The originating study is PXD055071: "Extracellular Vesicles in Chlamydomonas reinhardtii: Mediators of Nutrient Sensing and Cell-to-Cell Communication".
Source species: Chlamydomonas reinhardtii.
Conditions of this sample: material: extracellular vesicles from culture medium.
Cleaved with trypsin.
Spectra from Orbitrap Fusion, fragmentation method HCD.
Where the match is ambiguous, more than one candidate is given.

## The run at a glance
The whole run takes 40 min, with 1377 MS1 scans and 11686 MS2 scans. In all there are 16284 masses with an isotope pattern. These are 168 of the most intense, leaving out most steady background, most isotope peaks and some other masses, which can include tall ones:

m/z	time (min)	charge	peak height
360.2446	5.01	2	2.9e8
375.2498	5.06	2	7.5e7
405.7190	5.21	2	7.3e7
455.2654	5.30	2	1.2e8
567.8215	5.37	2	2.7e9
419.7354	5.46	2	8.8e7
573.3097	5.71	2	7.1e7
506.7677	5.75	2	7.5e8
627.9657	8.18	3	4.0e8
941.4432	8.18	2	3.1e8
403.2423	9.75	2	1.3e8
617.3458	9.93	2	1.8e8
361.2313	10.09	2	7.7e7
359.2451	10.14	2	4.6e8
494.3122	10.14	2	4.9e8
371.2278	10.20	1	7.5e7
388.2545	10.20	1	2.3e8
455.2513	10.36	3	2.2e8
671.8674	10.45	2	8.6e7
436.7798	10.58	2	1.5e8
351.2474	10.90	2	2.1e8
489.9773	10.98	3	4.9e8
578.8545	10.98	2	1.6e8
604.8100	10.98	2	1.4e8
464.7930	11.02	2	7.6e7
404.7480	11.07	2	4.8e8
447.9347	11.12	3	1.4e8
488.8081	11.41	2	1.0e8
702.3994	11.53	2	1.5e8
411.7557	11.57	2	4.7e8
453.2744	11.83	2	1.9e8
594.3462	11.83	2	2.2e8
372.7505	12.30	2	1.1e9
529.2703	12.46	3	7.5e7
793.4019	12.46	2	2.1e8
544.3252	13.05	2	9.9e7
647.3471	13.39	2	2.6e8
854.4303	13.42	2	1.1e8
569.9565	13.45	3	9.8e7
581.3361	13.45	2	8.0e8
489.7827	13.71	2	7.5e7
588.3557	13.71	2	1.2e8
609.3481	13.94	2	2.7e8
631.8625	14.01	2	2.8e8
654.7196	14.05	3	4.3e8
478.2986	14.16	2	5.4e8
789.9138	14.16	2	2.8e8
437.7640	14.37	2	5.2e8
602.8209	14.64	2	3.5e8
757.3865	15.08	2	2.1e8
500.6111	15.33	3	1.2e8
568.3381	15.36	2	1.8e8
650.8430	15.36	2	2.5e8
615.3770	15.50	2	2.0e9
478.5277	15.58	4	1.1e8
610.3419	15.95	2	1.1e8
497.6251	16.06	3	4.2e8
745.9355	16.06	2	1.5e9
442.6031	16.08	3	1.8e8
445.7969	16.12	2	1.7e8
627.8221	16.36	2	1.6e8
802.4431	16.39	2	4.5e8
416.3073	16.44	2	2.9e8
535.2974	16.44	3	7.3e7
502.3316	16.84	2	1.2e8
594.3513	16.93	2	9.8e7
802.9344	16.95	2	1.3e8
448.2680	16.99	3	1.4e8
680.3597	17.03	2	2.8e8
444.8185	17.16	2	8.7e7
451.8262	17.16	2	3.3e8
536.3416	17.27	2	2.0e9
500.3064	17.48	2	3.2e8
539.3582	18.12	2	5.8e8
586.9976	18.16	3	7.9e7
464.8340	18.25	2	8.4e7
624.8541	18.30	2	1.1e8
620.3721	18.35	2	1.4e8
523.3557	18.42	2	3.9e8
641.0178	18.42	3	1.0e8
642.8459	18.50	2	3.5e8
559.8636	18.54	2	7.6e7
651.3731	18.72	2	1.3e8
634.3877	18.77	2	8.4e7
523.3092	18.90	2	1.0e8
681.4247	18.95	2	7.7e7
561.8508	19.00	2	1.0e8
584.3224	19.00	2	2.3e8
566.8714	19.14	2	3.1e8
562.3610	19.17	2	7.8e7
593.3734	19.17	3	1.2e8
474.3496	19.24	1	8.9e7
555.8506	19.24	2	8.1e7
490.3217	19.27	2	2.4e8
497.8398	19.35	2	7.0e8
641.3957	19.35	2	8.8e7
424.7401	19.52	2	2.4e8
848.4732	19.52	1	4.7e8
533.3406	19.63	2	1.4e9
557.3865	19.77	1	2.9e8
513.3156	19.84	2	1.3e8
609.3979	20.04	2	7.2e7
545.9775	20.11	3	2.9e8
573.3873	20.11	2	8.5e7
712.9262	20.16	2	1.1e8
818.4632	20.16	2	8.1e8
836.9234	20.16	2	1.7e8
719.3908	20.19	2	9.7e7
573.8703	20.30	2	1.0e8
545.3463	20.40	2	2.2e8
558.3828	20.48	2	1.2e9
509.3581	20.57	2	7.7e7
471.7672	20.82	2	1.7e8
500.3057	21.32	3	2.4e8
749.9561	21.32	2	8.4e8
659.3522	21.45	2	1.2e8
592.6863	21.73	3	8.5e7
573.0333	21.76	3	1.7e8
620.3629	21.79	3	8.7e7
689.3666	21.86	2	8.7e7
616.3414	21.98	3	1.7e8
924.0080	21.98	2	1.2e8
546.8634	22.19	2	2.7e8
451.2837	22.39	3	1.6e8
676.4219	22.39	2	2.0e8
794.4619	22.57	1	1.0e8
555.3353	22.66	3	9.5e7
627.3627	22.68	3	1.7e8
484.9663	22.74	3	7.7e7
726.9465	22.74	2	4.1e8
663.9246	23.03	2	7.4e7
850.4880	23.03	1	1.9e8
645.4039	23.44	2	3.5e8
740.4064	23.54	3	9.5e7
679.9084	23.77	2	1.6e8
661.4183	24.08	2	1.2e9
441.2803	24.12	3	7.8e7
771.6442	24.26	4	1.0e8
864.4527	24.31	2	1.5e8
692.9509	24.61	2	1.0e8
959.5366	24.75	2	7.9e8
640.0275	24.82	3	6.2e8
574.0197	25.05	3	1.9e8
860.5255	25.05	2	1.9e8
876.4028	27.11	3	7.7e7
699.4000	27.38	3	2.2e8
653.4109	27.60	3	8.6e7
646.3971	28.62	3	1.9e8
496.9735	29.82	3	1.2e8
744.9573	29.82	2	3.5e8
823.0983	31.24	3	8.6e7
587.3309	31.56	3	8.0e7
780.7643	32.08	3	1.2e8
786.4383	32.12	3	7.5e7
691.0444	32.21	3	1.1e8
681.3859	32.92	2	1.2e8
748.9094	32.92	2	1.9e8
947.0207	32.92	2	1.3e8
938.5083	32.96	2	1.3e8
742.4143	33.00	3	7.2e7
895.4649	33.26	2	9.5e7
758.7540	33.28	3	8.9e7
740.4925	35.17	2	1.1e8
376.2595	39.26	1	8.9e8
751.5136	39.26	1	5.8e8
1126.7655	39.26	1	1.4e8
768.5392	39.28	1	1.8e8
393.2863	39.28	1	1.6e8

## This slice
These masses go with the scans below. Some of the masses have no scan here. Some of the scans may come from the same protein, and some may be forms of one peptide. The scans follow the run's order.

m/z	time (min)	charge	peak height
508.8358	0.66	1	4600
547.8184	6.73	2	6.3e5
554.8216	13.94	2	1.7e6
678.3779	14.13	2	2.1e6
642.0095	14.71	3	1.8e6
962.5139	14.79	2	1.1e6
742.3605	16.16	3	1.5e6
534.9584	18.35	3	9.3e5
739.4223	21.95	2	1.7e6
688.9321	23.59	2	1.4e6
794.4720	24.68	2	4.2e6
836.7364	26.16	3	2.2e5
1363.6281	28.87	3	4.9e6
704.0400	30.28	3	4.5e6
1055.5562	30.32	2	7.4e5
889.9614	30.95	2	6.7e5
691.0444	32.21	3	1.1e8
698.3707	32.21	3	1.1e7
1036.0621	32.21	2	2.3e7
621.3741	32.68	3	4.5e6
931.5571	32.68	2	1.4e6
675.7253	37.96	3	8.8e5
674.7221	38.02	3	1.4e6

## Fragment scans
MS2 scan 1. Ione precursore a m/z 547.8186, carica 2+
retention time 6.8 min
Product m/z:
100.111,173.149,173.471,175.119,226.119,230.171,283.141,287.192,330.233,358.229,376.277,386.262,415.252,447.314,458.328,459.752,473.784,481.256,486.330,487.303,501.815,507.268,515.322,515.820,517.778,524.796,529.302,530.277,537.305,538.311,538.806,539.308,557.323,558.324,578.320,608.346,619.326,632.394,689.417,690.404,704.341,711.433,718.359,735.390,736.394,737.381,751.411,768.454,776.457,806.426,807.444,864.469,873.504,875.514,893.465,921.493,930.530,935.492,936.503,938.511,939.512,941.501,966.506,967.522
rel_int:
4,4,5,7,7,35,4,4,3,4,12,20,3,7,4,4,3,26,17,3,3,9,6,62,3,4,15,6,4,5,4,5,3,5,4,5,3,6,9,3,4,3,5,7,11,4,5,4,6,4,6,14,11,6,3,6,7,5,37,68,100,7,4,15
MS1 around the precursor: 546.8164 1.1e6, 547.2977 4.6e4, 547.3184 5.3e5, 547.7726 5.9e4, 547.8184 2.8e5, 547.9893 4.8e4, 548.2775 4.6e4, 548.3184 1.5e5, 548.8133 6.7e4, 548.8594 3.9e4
Labelled peaks: y1 = 376.28; y5 = 735.39; y6 = 806.43; b1 = 287.19; b2 = 358.23; b3 = 415.25; b5 = 557.32; b5-H2O = 539.31; a2 = 330.23; p-NH3++ = 538.31; tag ion = 230.17; b5 M+1 = 558.32; y5 M+1 = 736.39
Proposed sequence: (+229.16)-GAGAAC(+57.02)K(+229.16) isolated at M+2 - 0.65
From: Uncharacterized protein (CHLRE_12g554100v5, A0A2K3D5Y3), if the peptide is right

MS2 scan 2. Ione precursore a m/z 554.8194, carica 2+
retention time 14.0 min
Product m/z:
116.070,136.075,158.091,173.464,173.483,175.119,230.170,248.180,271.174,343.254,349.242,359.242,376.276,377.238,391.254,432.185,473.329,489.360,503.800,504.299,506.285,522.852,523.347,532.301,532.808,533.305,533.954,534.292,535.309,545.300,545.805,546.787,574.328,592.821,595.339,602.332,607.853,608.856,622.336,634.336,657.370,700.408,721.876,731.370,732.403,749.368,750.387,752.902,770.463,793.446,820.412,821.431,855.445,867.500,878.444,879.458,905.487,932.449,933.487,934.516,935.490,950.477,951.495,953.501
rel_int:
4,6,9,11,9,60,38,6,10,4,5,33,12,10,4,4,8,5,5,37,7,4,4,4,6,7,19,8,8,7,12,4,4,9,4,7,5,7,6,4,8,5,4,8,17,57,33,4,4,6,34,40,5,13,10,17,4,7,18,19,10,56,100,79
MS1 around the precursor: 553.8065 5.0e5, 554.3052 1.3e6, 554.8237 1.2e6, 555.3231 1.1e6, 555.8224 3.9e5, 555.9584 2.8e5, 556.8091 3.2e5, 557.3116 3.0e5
Labelled peaks: y1 = 175.12; y3 = 359.24; y5 = 574.33; y7 = 732.40; b1 = 377.24; b3 = 535.31; b4 = 622.34; b5 = 750.39; b6 = 821.43; b7 = 934.52; y1-NH3 = 158.09; y2-NH3 = 271.17; y6-H2O = 657.37; a1 = 349.24; p-H2O++ = 545.81; tag ion = 230.17
Proposed sequence: (+229.16)-FGTSQALR - 0.95
From: Uncharacterized protein (CHLRE_19g751197v5, A0A2K3CNG0)

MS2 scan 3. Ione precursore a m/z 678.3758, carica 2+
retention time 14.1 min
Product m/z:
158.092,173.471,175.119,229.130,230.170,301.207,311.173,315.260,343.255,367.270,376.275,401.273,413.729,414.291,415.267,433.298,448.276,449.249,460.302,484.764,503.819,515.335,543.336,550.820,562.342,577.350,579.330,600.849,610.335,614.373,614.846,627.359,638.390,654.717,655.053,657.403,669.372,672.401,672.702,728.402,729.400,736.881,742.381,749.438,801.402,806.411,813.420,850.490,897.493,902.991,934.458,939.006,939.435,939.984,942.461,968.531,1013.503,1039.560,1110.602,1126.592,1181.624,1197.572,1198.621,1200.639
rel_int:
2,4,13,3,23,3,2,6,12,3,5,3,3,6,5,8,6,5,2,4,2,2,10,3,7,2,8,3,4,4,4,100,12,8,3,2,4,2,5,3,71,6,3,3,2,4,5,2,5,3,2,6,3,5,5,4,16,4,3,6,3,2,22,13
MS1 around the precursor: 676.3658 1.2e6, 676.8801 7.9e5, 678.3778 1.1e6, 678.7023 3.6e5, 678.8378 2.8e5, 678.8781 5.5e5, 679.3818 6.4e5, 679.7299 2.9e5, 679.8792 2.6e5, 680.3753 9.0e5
Labelled peaks: y1 = 175.12; y7 = 627.36; y8 = 742.38; y9 = 813.42; y10 = 942.46; y11 = 1013.50; b1 = 343.26; b2 = 414.29; b3 = 543.34; b4 = 614.37; b5 = 729.40; b7 = 897.49; b8 = 968.53; b9 = 1039.56; b10 = 1110.60; b11 = 1181.62; y1-NH3 = 158.09; y2-NH3 = 229.13; y7-NH3 = 610.34; a1 = 315.26; a3 = 515.34; p-H2O++ = 669.37; int. PAAA = 311.17; tag ion = 230.17
Proposed sequence: (+229.16)-LAEADPAAAAAR - 0.99
From: Uncharacterized protein (CHLRE_19g751197v5, A0A2K3CNG0)

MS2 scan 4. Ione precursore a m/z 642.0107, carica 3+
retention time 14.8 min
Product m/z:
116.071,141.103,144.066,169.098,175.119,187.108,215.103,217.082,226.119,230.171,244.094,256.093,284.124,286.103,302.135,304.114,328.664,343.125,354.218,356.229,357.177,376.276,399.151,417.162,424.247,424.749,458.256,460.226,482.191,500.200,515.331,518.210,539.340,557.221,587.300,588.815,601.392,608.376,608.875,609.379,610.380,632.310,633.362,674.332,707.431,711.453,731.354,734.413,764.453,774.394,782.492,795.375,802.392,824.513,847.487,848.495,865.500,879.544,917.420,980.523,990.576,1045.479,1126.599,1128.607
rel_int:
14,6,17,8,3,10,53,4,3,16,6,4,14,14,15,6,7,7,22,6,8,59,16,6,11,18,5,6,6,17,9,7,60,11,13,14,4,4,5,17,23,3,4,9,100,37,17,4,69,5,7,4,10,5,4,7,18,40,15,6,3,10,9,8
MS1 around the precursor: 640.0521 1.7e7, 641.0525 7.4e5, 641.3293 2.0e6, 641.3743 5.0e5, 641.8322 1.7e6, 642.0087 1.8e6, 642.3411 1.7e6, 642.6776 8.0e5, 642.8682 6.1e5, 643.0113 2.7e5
Labelled peaks: y1 = 175.12; y5 = 515.33; y7 = 711.45; y7++ = 356.23; y8 = 782.49; y9 = 879.54; b4 = 458.26; b5 = 587.30; b6 = 674.33; b7 = 731.35; b8 = 802.39; b9 = 917.42; b10 = 1045.48; y10-NH3 = 990.58; a8 = 774.39; int. GGE = 244.09; tag ion = 230.17
Proposed sequence: (+229.16)-GGGGESGADQPAPVAVAVR - 0.99
From: Uncharacterized protein (CHLRE_15g635450v5, A0A2K3CWE1)

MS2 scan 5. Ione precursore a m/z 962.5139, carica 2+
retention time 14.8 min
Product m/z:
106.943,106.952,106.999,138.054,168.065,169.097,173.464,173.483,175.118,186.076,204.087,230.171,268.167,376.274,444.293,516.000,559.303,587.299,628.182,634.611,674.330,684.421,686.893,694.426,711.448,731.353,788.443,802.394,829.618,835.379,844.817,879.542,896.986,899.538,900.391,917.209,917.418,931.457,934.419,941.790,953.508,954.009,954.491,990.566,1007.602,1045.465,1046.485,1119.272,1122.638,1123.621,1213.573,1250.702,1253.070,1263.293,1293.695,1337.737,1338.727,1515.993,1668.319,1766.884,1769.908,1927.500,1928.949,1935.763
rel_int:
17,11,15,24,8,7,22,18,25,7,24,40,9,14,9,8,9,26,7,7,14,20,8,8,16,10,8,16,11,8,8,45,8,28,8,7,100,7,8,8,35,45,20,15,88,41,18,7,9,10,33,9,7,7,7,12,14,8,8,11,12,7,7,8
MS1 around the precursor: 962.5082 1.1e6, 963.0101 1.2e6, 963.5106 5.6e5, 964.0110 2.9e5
Same neutral mass as scan 4, in a different charge state and at about the same time. Recurring here: that scan's b6, b7, b8, b9, b10, y1, y7 and y9.
Labelled peaks: y1 = 175.12; y4 = 444.29; y7 = 711.45; y9 = 879.54; y10 = 1007.60; y11 = 1122.64; y13 = 1250.70; y14 = 1337.74; b5 = 587.30; b6 = 674.33; b7 = 731.35; b8 = 802.39; b9 = 917.42; b10 = 1045.47; b12 = 1213.57; y7-NH3 = 694.43; y10-NH3 = 990.57; a5 = 559.30; p-H2O++ = 953.51; p-NH3++ = 954.01; int. PA = 169.10; int. APV = 268.17; tag ion = 230.17
Proposed sequence: (+229.16)-GGGGESGADQPAPVAVAVR - 0.99
From: Uncharacterized protein (CHLRE_15g635450v5, A0A2K3CWE1)

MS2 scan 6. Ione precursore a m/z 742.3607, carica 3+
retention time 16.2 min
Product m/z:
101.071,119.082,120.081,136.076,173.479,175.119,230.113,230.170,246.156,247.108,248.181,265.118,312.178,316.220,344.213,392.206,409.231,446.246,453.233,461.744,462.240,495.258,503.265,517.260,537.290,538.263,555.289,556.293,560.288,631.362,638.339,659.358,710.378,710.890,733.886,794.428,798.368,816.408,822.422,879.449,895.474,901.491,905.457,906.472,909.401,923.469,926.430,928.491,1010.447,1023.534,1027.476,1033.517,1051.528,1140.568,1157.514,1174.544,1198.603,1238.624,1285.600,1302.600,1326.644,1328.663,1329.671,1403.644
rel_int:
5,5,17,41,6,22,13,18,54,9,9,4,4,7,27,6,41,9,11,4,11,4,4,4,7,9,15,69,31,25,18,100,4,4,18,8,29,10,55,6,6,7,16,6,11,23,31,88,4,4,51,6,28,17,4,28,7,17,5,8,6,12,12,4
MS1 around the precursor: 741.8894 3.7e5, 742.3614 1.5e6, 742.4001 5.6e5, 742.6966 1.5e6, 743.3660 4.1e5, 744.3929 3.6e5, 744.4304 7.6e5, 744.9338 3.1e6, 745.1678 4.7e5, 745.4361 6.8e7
Labelled peaks: y1 = 175.12; y2 = 312.18; y3 = 409.23; y4 = 537.29; y5 = 638.34; y6 = 798.37; y7 = 926.43; y8 = 1027.48; y9 = 1174.54; y10 = 1302.60; y11 = 1403.64; b2 = 446.25; b3 = 503.27; b4 = 560.29; b5 = 659.36; b6 = 822.42; b7 = 923.47; b8 = 1051.53; b9 = 1198.60; y3-NH3 = 392.21; y7-NH3 = 909.40; y8-NH3 = 1010.45; y9-NH3 = 1157.51; b7-H2O = 905.46; b8-H2O = 1033.52; a5 = 631.36; a6 = 794.43; a7 = 895.47; a8 = 1023.53; int. TQ = 230.11; int. YT-H2O = 247.11; int. YT = 265.12; imm(Q) = 101.07; imm(F) = 120.08; imm(Y) = 136.08; tag ion = 230.17
Proposed sequence: (+229.16)-TDGGVYTQFTQC(+57.02)TQPHR - 0.99
From: Uncharacterized protein (CHLRE_12g554100v5, A0A2K3D5Y3)

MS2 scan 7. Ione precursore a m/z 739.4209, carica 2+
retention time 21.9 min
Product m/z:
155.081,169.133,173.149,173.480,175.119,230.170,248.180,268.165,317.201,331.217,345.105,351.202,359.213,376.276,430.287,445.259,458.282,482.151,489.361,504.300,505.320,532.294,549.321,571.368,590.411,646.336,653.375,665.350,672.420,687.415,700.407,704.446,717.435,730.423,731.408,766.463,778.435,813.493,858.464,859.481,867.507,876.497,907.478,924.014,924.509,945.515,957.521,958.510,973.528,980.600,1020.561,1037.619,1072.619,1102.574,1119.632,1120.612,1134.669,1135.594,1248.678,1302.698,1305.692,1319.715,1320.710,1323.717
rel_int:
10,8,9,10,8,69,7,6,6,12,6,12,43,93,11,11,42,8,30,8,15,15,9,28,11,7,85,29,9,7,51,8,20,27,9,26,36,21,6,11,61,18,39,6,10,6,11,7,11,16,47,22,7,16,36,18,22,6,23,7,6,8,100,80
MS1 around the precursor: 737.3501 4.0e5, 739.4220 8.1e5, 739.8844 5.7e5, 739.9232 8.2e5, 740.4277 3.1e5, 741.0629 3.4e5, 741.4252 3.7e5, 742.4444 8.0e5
Labelled peaks: y1 = 376.28; y2 = 505.32; y3 = 665.35; y4 = 778.44; y5 = 907.48; y6 = 1020.56; y7 = 1119.63; b1 = 359.21; b2 = 458.28; b3 = 571.37; b4 = 700.41; b5 = 813.49; b6 = 973.53; b7 = 1102.57; a1 = 331.22; a2 = 430.29; p-H2O++ = 730.42; tag ion = 230.17
Proposed sequence: (+229.16)-EVIELC(+57.02)EK(+229.16) - 0.99
From: NmrA-like domain-containing protein (CHLRE_02g142146v5, A8JDK2)

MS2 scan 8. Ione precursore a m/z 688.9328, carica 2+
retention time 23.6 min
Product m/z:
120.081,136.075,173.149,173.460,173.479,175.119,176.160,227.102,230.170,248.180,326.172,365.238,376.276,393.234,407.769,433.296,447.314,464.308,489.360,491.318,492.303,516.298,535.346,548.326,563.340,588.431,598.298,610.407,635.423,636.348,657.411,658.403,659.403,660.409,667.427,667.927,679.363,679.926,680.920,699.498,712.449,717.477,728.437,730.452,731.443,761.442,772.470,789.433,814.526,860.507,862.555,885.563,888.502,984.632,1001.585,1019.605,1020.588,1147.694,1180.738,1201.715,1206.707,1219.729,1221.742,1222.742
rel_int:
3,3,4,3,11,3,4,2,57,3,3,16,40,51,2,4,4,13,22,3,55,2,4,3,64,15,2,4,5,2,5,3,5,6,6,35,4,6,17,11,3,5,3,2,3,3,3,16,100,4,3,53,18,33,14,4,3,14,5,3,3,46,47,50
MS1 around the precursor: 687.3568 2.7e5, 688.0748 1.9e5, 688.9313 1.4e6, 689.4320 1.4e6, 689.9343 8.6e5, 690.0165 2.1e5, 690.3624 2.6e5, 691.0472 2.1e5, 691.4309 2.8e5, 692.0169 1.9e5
Labelled peaks: y1 = 376.28; y2 = 489.36; y3 = 588.43; y4 = 717.48; y5 = 814.53; y5++ = 407.77; y6 = 885.56; y7 = 984.63; b1 = 393.23; b2 = 492.30; b3 = 563.34; b5 = 789.43; b6 = 888.50; b7 = 1001.59; a1 = 365.24; a2 = 464.31; a3 = 535.35; a5 = 761.44; a6 = 860.51; p-H2O++ = 679.93; int. PE = 227.10; int. PEV = 326.17; imm(Y) = 136.08; tag ion = 230.17
Proposed sequence: (+229.16)-YVAPEVLK(+229.16) - 0.99
From: Uncharacterized protein (CHLRE_17g705000v5, A8IPQ9)

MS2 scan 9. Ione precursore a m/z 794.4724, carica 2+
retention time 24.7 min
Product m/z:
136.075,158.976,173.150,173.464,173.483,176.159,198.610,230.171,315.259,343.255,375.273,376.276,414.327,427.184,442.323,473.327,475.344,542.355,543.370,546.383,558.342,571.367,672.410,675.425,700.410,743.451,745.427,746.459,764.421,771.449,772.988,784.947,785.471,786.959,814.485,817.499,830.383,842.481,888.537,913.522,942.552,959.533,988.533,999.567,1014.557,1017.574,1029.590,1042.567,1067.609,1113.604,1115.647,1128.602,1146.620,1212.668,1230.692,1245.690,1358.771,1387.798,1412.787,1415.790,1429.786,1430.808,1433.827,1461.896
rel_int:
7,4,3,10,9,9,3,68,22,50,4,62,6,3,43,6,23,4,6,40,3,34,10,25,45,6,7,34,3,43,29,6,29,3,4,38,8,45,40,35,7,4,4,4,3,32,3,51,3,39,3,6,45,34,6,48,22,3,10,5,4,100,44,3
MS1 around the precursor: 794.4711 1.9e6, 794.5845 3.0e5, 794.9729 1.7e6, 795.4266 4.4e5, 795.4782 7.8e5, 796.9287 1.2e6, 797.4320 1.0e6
Labelled peaks: y1 = 376.28; y2 = 475.34; y3 = 546.38; y4 = 675.43; y5 = 746.46; y6 = 817.50; y7 = 888.54; y8 = 1017.57; y9 = 1146.62; y10 = 1245.69; b1 = 343.26; b2 = 442.32; b3 = 571.37; b4 = 700.41; b5 = 771.45; b6 = 842.48; b7 = 913.52; b8 = 1042.57; b9 = 1113.60; b10 = 1212.67; y8-H2O = 999.57; y9-H2O = 1128.60; a1 = 315.26; a2 = 414.33; a3 = 543.37; a4 = 672.41; a5 = 743.45; a6 = 814.49; p-H2O++ = 785.47; tag ion = 230.17
Proposed sequence: (+229.16)-LVEEAAAEAVK(+229.16) - 0.99
From: 6-phosphogluconolactonase (CHLRE_01g034400v5, A0A2K3E6Y0)

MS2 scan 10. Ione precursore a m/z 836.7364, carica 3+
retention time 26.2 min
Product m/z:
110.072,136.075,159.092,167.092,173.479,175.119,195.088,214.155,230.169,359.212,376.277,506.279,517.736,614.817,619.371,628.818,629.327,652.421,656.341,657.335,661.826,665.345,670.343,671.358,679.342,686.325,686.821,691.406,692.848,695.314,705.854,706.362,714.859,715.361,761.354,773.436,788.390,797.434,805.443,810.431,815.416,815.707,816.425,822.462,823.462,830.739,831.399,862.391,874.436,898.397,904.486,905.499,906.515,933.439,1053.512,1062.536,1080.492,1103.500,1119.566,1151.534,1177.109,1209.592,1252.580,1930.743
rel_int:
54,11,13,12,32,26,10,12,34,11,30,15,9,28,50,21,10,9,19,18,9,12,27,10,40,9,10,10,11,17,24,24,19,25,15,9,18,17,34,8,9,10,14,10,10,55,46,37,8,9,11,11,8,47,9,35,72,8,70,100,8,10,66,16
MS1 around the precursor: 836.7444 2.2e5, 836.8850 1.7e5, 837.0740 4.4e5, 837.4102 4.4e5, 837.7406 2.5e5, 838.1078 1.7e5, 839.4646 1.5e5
Labelled peaks: y1 = 175.12; y6 = 761.35; y7 = 862.39; y8 = 933.44; y9 = 1080.49; y10 = 1151.53; y11 = 1252.58; y12++ = 695.31; b1 = 359.21; b2 = 506.28; b3 = 619.37; b4 = 805.44; b6 = 1062.54; b7 = 1119.57; b8++ = 628.82; b9++ = 679.34; b10++ = 714.86; b11++ = 788.39; b13++ = 874.44; y12-H2O++ = 686.33; b9-H2O++ = 670.34; b10-H2O++ = 705.85; p-H2O+++ = 830.74; int. GH-CO = 167.09; int. GH = 195.09; imm(H) = 110.07; imm(W) = 159.09; tag ion = 230.17; y12-H2O++ M+1 = 686.82; b10-H2O++ M+1 = 706.36; b10++ M+1 = 715.36
Proposed sequence: (+229.16)-EFLWQEGHTAFATQEEAER - 0.99
From: proline--tRNA ligase (CHLRE_10g429100v5, A0A2K3D9Q8)

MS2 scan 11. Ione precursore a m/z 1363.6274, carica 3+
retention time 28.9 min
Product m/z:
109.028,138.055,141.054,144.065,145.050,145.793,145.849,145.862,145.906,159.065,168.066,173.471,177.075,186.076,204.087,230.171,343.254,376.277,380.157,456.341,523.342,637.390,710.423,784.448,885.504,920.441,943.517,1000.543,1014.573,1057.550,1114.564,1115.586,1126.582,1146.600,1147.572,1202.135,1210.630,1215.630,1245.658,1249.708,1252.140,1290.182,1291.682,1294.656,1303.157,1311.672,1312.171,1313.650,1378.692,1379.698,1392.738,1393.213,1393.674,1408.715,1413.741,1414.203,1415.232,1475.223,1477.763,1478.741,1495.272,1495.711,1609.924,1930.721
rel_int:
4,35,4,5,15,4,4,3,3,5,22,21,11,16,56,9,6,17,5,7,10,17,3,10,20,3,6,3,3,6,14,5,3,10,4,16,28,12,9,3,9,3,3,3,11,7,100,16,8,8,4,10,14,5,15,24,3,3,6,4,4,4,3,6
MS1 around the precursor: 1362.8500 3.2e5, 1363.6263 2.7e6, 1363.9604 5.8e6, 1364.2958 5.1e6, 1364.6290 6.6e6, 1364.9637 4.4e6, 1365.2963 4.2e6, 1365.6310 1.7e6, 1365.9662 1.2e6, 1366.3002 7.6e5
Labelled peaks: no ion series assigned
Proposed sequence: no reliable match

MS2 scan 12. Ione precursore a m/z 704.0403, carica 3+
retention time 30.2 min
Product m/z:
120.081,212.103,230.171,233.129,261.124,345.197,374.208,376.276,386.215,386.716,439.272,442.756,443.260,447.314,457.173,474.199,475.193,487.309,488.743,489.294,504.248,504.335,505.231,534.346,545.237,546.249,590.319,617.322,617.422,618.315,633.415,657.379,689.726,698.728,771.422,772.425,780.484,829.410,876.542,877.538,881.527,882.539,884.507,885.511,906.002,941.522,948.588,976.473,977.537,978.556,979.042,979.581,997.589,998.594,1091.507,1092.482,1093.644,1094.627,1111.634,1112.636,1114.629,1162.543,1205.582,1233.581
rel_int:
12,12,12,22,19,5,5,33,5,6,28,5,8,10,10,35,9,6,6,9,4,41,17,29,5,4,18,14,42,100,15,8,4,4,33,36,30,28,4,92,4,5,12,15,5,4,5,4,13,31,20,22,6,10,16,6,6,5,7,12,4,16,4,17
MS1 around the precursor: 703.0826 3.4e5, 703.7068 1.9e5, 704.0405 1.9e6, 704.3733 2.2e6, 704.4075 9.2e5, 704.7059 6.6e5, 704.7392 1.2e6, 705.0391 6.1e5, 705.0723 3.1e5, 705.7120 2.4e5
Labelled peaks: y1 = 376.28; y2 = 504.34; y3 = 617.42; y4 = 780.48; y5 = 877.54; y5++ = 439.27; b1 = 345.20; b2 = 505.23; b3 = 618.32; b5 = 829.41; b6 = 976.47; b7 = 1091.51; b8 = 1162.54; b9 = 1233.58; y2-NH3 = 487.31; a3 = 590.32; a9 = 1205.58; int. PN = 212.10; int. PY-CO = 233.13; int. PY = 261.12; int. PYL = 374.21; int. PNFD = 474.20; int. PNFDA = 545.24; imm(F) = 120.08; tag ion = 230.17
Proposed sequence: (+229.16)-N(+0.98)C(+57.02)IPNFDAAPYLQK(+229.16) - 0.99
From: Uncharacterized protein (CHLRE_12g554100v5, A0A2K3D5Y3)

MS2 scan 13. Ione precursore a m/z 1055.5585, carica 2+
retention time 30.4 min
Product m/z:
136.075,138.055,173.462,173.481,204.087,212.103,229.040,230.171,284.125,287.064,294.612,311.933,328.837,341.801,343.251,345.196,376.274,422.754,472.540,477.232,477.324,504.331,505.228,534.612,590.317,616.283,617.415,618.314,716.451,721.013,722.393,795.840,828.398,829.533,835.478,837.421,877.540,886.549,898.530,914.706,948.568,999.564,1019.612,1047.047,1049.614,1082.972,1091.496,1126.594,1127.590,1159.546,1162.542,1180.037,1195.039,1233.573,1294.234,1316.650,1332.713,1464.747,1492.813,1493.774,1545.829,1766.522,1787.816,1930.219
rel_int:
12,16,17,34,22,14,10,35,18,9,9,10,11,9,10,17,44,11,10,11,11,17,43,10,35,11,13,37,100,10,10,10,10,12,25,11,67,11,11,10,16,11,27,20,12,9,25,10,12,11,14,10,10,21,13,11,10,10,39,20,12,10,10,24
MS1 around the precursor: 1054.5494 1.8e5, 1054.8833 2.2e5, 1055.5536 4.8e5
The same neutral mass as scan 12, at another charge and at about the same time. Recurring here: scan 12's b3, b7, b8, b9, y1, y2, y3 and y5.
Labelled peaks: y1 = 376.27; y2 = 504.33; y3 = 617.42; y5 = 877.54; y6 = 948.57; y7 = 1019.61; y11 = 1492.81; b1 = 345.20; b2 = 505.23; b3 = 618.31; b7 = 1091.50; b8 = 1162.54; b9 = 1233.57; a2 = 477.23; a3 = 590.32; p-NH3++ = 1047.05; imm(Y) = 136.08; tag ion = 230.17
Proposed sequence: (+229.16)-N(+0.98)C(+57.02)IPNFDAAPYLQK(+229.16) - 0.99
From: Uncharacterized protein (CHLRE_12g554100v5, A0A2K3D5Y3)

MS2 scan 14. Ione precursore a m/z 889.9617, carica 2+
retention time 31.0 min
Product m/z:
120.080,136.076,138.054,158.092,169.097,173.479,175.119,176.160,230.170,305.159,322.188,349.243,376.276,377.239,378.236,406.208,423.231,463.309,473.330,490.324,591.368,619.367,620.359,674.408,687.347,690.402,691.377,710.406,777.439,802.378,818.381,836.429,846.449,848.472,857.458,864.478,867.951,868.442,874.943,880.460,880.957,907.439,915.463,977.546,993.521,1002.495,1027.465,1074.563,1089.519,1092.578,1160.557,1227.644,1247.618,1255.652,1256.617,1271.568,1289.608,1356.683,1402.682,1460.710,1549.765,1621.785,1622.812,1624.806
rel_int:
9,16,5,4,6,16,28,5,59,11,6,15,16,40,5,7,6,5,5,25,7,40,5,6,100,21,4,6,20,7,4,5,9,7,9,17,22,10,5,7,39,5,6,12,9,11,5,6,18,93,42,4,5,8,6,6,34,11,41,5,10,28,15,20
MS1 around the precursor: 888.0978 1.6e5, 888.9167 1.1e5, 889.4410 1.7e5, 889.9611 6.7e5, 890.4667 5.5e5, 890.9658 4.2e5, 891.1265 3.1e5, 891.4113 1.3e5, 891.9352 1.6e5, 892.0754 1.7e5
Labelled peaks: y1 = 175.12; y2 = 322.19; y3 = 423.23; y5 = 687.35; y6 = 802.38; y7 = 915.46; y8 = 1002.50; y9 = 1089.52; y10 = 1160.56; y11 = 1289.61; y12 = 1402.68; b1 = 377.24; b2 = 490.32; b3 = 619.37; b4 = 690.40; b5 = 777.44; b6 = 864.48; b7 = 977.55; b8 = 1092.58; b9 = 1255.65; b10 = 1356.68; y1-NH3 = 158.09; y2-NH3 = 305.16; y3-NH3 = 406.21; y11-H2O = 1271.57; b6-H2O = 846.45; b8-H2O = 1074.56; a1 = 349.24; a3 = 591.37; a9 = 1227.64; p-H2O++ = 880.96; imm(F) = 120.08; imm(Y) = 136.08; tag ion = 230.17
Proposed sequence: (+229.16)-FLEASSLDYTTFR - 0.99
From: NmrA-like domain-containing protein (CHLRE_02g142146v5, A8JDK2)

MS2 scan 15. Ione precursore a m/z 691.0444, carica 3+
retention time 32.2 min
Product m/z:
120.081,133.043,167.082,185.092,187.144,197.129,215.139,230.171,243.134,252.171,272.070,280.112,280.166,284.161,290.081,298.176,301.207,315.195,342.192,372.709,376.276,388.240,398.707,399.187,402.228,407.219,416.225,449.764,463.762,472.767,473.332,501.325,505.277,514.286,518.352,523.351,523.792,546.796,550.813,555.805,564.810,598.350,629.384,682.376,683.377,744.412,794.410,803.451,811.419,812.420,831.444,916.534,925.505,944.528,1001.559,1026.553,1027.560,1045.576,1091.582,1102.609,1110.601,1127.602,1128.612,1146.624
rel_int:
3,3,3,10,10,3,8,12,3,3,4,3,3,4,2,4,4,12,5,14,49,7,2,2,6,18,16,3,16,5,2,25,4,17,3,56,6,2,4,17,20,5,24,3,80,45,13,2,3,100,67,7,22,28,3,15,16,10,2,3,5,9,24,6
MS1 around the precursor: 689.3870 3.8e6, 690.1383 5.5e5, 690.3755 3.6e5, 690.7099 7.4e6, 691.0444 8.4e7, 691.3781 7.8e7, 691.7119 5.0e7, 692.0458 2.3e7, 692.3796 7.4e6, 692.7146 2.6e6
Labelled peaks: y1 = 376.28; y2 = 523.35; y3 = 683.38; y3++ = 342.19; y4 = 812.42; y5 = 925.51; y6 = 1026.55; y7 = 1127.60; b1 = 301.21; b2 = 388.24; b3 = 501.33; b4 = 629.38; b5 = 744.41; b6 = 831.44; b7 = 944.53; b8 = 1045.58; b9 = 1146.62; y4-H2O = 794.41; b8-H2O = 1027.56; b9-H2O = 1128.61; a3 = 473.33; a6 = 803.45; a7 = 916.53; int. LT-CO = 187.14; int. LT-H2O = 197.13; int. LT = 215.14; int. IE = 243.13; int. EC(+57.02)-H2O = 272.07; int. EC(+57.02) = 290.08; imm(F) = 120.08; imm(C(cam)) = 133.04; tag ion = 230.17
Proposed sequence: (+229.16)-ASLQDSLTTIEC(+57.02)FK(+229.16) - 0.99
From: Uncharacterized protein (CHLRE_12g554100v5, A0A2K3D5Y3)

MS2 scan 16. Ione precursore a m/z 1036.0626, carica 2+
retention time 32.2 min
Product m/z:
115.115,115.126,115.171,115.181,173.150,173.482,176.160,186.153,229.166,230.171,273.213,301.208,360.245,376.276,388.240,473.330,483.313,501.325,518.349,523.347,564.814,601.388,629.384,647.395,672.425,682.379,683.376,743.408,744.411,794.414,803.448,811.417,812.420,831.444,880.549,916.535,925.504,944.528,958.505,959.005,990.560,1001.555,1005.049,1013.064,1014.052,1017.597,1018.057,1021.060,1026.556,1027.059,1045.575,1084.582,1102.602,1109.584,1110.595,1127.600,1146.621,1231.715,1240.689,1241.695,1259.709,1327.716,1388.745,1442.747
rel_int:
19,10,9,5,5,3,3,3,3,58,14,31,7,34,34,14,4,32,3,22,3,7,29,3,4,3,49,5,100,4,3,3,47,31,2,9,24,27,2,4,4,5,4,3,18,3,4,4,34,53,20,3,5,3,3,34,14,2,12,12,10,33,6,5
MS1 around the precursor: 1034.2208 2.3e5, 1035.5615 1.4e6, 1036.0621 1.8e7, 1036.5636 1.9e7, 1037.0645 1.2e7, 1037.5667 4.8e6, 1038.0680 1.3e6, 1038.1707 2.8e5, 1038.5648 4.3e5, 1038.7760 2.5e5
Same neutral mass as scan 15, in a different charge state and at about the same time. Recurring here: that scan's b9, y1, y2, y3, y4, y5, y6 and y7.
Labelled peaks: y1 = 376.28; y2 = 523.35; y3 = 683.38; y4 = 812.42; y5 = 925.50; y6 = 1026.56; y7 = 1127.60; y8 = 1240.69; y9 = 1327.72; y10 = 1442.75; b1 = 301.21; b2 = 388.24; b3 = 501.33; b4 = 629.38; b5 = 744.41; b6 = 831.44; b7 = 944.53; b8 = 1045.58; b9 = 1146.62; b10 = 1259.71; b11 = 1388.75; y4-H2O = 794.41; y7-H2O = 1109.58; b3-H2O = 483.31; b10-H2O = 1241.70; a1 = 273.21; a2 = 360.25; a3 = 473.33; a4 = 601.39; a6 = 803.45; a7 = 916.54; a10 = 1231.72; p-H2O++ = 1027.06; tag ion = 230.17; y7-H2O M+1 = 1110.60
Proposed sequence: (+229.16)-ASLQDSLTTIEC(+57.02)FK(+229.16) - 0.99
From: Uncharacterized protein (CHLRE_12g554100v5, A0A2K3D5Y3)

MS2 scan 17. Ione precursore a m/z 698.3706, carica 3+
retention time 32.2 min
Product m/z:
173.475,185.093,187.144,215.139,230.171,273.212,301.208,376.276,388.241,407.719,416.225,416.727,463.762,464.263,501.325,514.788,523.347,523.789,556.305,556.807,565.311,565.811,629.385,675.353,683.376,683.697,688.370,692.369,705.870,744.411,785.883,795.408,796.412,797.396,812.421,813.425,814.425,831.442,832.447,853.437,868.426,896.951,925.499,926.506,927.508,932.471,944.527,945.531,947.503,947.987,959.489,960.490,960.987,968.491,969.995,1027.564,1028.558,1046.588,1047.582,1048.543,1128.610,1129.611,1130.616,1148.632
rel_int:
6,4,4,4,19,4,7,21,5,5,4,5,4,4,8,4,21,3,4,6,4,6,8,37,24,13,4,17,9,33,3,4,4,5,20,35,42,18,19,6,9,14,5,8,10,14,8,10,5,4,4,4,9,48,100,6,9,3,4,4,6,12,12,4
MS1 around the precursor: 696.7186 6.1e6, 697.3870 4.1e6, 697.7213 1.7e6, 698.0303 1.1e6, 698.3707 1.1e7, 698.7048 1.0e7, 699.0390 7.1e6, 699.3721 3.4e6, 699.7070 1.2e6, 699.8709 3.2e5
Labelled peaks: no ion series assigned
Proposed sequence: unidentified

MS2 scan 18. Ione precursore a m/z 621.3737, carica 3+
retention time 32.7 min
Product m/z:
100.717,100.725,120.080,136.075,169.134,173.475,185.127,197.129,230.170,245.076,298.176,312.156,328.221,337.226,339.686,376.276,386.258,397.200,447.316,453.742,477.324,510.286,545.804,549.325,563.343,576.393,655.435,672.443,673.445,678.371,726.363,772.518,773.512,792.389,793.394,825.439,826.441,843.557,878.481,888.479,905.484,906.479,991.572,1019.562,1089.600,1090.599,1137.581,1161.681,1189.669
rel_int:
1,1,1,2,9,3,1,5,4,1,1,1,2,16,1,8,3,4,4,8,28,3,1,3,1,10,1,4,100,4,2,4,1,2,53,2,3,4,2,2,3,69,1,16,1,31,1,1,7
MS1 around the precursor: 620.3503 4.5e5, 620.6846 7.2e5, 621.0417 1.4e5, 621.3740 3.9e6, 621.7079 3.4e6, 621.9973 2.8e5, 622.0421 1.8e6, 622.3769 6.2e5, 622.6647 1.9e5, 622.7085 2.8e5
Labelled peaks: y1 = 376.28; y2 = 477.32; y3 = 576.39; y4 = 673.45; y4++ = 337.23; y5 = 772.52; y6 = 843.56; b2 = 386.26; b3 = 549.33; b4 = 678.37; b5 = 793.39; b6 = 906.48; b7 = 1019.56; b8 = 1090.60; b9 = 1189.67; y4-H2O = 655.44; y4-H2O++ = 328.22; a6 = 878.48; a7 = 991.57; a9 = 1161.68; int. VP-CO = 169.13; int. LA = 185.13; int. VP = 197.13; int. ED = 245.08; int. PVT = 298.18; imm(Y) = 136.08; tag ion = 230.17
Proposed sequence: (+229.16)-GVYEDLLAVPVTK(+229.16) - 0.99
From: proline--tRNA ligase (CHLRE_10g429100v5, A0A2K3D9Q8)

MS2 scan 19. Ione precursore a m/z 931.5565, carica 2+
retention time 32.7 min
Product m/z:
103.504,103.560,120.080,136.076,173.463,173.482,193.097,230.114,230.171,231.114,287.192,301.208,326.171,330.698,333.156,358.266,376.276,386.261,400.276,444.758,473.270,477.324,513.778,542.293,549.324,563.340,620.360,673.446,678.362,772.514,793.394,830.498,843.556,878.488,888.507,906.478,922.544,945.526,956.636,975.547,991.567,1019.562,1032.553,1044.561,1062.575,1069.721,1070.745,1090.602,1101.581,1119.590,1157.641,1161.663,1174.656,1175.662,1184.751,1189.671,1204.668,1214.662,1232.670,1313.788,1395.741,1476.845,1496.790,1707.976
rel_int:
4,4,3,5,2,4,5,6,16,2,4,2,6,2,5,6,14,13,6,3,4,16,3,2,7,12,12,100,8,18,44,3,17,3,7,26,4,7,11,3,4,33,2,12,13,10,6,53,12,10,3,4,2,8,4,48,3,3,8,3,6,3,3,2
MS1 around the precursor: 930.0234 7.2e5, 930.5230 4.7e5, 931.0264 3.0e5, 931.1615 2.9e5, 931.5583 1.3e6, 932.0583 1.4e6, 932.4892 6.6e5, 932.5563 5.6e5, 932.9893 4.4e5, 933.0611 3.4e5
The same neutral mass as scan 18, in a different charge state and at about the same time. The peaks in common include that scan's b7, b8, b9, y1, y2, y4, y5 and y6.
Labelled peaks: y1 = 376.28; y2 = 477.32; y4 = 673.45; y5 = 772.51; y6 = 843.56; y7 = 956.64; y8 = 1069.72; y9 = 1184.75; y10 = 1313.79; y11 = 1476.85; b1 = 287.19; b2 = 386.26; b3 = 549.32; b4 = 678.36; b5 = 793.39; b6 = 906.48; b7 = 1019.56; b8 = 1090.60; b9 = 1189.67; a2 = 358.27; a6 = 878.49; a7 = 991.57; p-H2O++ = 922.54; imm(Y) = 136.08; tag ion = 230.17
Proposed sequence: (+229.16)-GVYEDLLAVPVTK(+229.16) - 0.99
From: proline--tRNA ligase (CHLRE_10g429100v5, A0A2K3D9Q8)

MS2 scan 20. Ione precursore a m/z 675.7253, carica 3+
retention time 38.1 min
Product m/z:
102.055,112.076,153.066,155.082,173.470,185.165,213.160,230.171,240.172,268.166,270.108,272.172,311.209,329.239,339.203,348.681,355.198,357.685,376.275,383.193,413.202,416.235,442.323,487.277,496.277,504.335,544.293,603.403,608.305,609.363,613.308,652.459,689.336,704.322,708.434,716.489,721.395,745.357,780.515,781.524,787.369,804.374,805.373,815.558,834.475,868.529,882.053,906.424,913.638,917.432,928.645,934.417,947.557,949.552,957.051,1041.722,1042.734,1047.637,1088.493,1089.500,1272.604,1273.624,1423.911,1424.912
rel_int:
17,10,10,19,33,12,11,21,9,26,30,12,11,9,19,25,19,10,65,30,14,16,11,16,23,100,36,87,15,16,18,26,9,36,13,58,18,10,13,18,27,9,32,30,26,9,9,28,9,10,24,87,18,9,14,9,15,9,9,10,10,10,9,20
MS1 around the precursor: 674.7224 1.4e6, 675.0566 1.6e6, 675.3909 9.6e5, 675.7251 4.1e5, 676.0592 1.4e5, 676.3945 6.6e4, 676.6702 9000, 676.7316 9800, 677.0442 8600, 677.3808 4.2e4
Labelled peaks: y2 = 272.17; b1 = 329.24; b2 = 442.32; b4 = 652.46; b5 = 780.52; y12-NH3++ = 613.31; imm(E) = 102.06; tag ion = 230.17; b5 M+1 = 781.52
Proposed sequence: (+229.16)-VLPLQIAEALTGDAEPR isolated at M+3 - 0.50
From: Uncharacterized protein (CHLRE_19g751197v5, A0A2K3CNG0), if the peptide is right

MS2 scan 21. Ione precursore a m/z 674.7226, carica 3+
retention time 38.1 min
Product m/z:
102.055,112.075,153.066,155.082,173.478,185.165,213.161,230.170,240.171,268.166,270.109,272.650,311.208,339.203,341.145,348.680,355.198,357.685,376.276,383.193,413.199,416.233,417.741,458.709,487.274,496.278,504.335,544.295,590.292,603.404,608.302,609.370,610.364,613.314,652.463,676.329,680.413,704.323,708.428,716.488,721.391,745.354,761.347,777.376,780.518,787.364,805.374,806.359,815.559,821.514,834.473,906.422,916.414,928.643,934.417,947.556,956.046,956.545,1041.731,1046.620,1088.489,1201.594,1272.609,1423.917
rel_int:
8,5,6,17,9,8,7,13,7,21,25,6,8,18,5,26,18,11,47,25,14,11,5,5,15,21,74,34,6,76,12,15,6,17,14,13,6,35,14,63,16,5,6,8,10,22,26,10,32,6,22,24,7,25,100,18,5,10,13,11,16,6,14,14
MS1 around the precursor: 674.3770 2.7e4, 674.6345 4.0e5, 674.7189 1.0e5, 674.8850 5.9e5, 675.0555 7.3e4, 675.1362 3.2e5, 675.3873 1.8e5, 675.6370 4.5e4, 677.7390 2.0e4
Labelled peaks: y7 = 745.35; b4 = 652.46; b5 = 780.52; y12-NH3++ = 613.31; imm(E) = 102.06; tag ion = 230.17
Proposed sequence: (+229.16)-VLPLQIAEALTGDAEPR - 0.60
From: Uncharacterized protein (CHLRE_19g751197v5, A0A2K3CNG0), if the peptide is right

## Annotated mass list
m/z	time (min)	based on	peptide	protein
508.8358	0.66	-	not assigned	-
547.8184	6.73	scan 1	(+229.16)-GAGAAC(+57.02)K(+229.16) isolated at M+2 (uncertain)	Uncharacterized protein (A0A2K3D5Y3), if the peptide is right
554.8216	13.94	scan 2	(+229.16)-FGTSQALR	Uncharacterized protein (A0A2K3CNG0)
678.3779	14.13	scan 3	(+229.16)-LAEADPAAAAAR	Uncharacterized protein (A0A2K3CNG0)
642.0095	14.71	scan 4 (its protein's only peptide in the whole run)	(+229.16)-GGGGESGADQPAPVAVAVR	Uncharacterized protein (A0A2K3CWE1) (rests on one peptide)
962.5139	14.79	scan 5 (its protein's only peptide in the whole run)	(+229.16)-GGGGESGADQPAPVAVAVR	Uncharacterized protein (A0A2K3CWE1) (rests on one peptide)
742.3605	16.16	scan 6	(+229.16)-TDGGVYTQFTQC(+57.02)TQPHR	Uncharacterized protein (A0A2K3D5Y3)
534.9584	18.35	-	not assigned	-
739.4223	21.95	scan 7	(+229.16)-EVIELC(+57.02)EK(+229.16)	NmrA-like domain-containing protein (A8JDK2)
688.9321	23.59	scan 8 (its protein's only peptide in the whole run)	(+229.16)-YVAPEVLK(+229.16)	Uncharacterized protein (A8IPQ9) (rests on one peptide)
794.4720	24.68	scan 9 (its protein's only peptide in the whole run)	(+229.16)-LVEEAAAEAVK(+229.16)	6-phosphogluconolactonase (A0A2K3E6Y0) (rests on one peptide)
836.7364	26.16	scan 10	(+229.16)-EFLWQEGHTAFATQEEAER	proline--tRNA ligase (A0A2K3D9Q8)
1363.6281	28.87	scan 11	not assigned	-
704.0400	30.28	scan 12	(+229.16)-N(+0.98)C(+57.02)IPNFDAAPYLQK(+229.16)	Uncharacterized protein (A0A2K3D5Y3)
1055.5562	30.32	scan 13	(+229.16)-N(+0.98)C(+57.02)IPNFDAAPYLQK(+229.16)	Uncharacterized protein (A0A2K3D5Y3)
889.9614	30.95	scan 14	(+229.16)-FLEASSLDYTTFR	NmrA-like domain-containing protein (A8JDK2)
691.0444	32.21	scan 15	(+229.16)-ASLQDSLTTIEC(+57.02)FK(+229.16)	Uncharacterized protein (A0A2K3D5Y3)
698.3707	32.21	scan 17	not assigned	-
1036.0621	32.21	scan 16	(+229.16)-ASLQDSLTTIEC(+57.02)FK(+229.16)	Uncharacterized protein (A0A2K3D5Y3)
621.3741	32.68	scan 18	(+229.16)-GVYEDLLAVPVTK(+229.16)	proline--tRNA ligase (A0A2K3D9Q8)
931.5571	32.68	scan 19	(+229.16)-GVYEDLLAVPVTK(+229.16)	proline--tRNA ligase (A0A2K3D9Q8)
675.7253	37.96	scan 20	(+229.16)-VLPLQIAEALTGDAEPR isolated at M+3 (only a guess)	Uncharacterized protein (A0A2K3CNG0), if the peptide is right
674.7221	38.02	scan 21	(+229.16)-VLPLQIAEALTGDAEPR (uncertain)	Uncharacterized protein (A0A2K3CNG0), if the peptide is right

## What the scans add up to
- Scans 2 and 3: 2 peptides of Uncharacterized protein (CHLRE_19g751197v5, A0A2K3CNG0). These scans cover residues 341-352 and 373-380 of its 1546 residues. Scans 20 and 21 may belong here too.
- Scans 6, 12, 13, 15 and 16: 3 peptides of Uncharacterized protein (CHLRE_12g554100v5, A0A2K3D5Y3). These scans cover residues 86-99, 111-124 and 377-393 of its 407 residues. Scan 1 may belong here too.
- Scans 7 and 14: 2 peptides of NmrA-like domain-containing protein (CHLRE_02g142146v5, A8JDK2). These scans cover residues 183-195 and 264-271 of its 372 residues.
- Scans 10, 18 and 19: 2 peptides of proline--tRNA ligase (CHLRE_10g429100v5, A0A2K3D9Q8). These scans cover residues 211-229 and 240-252 of its 546 residues.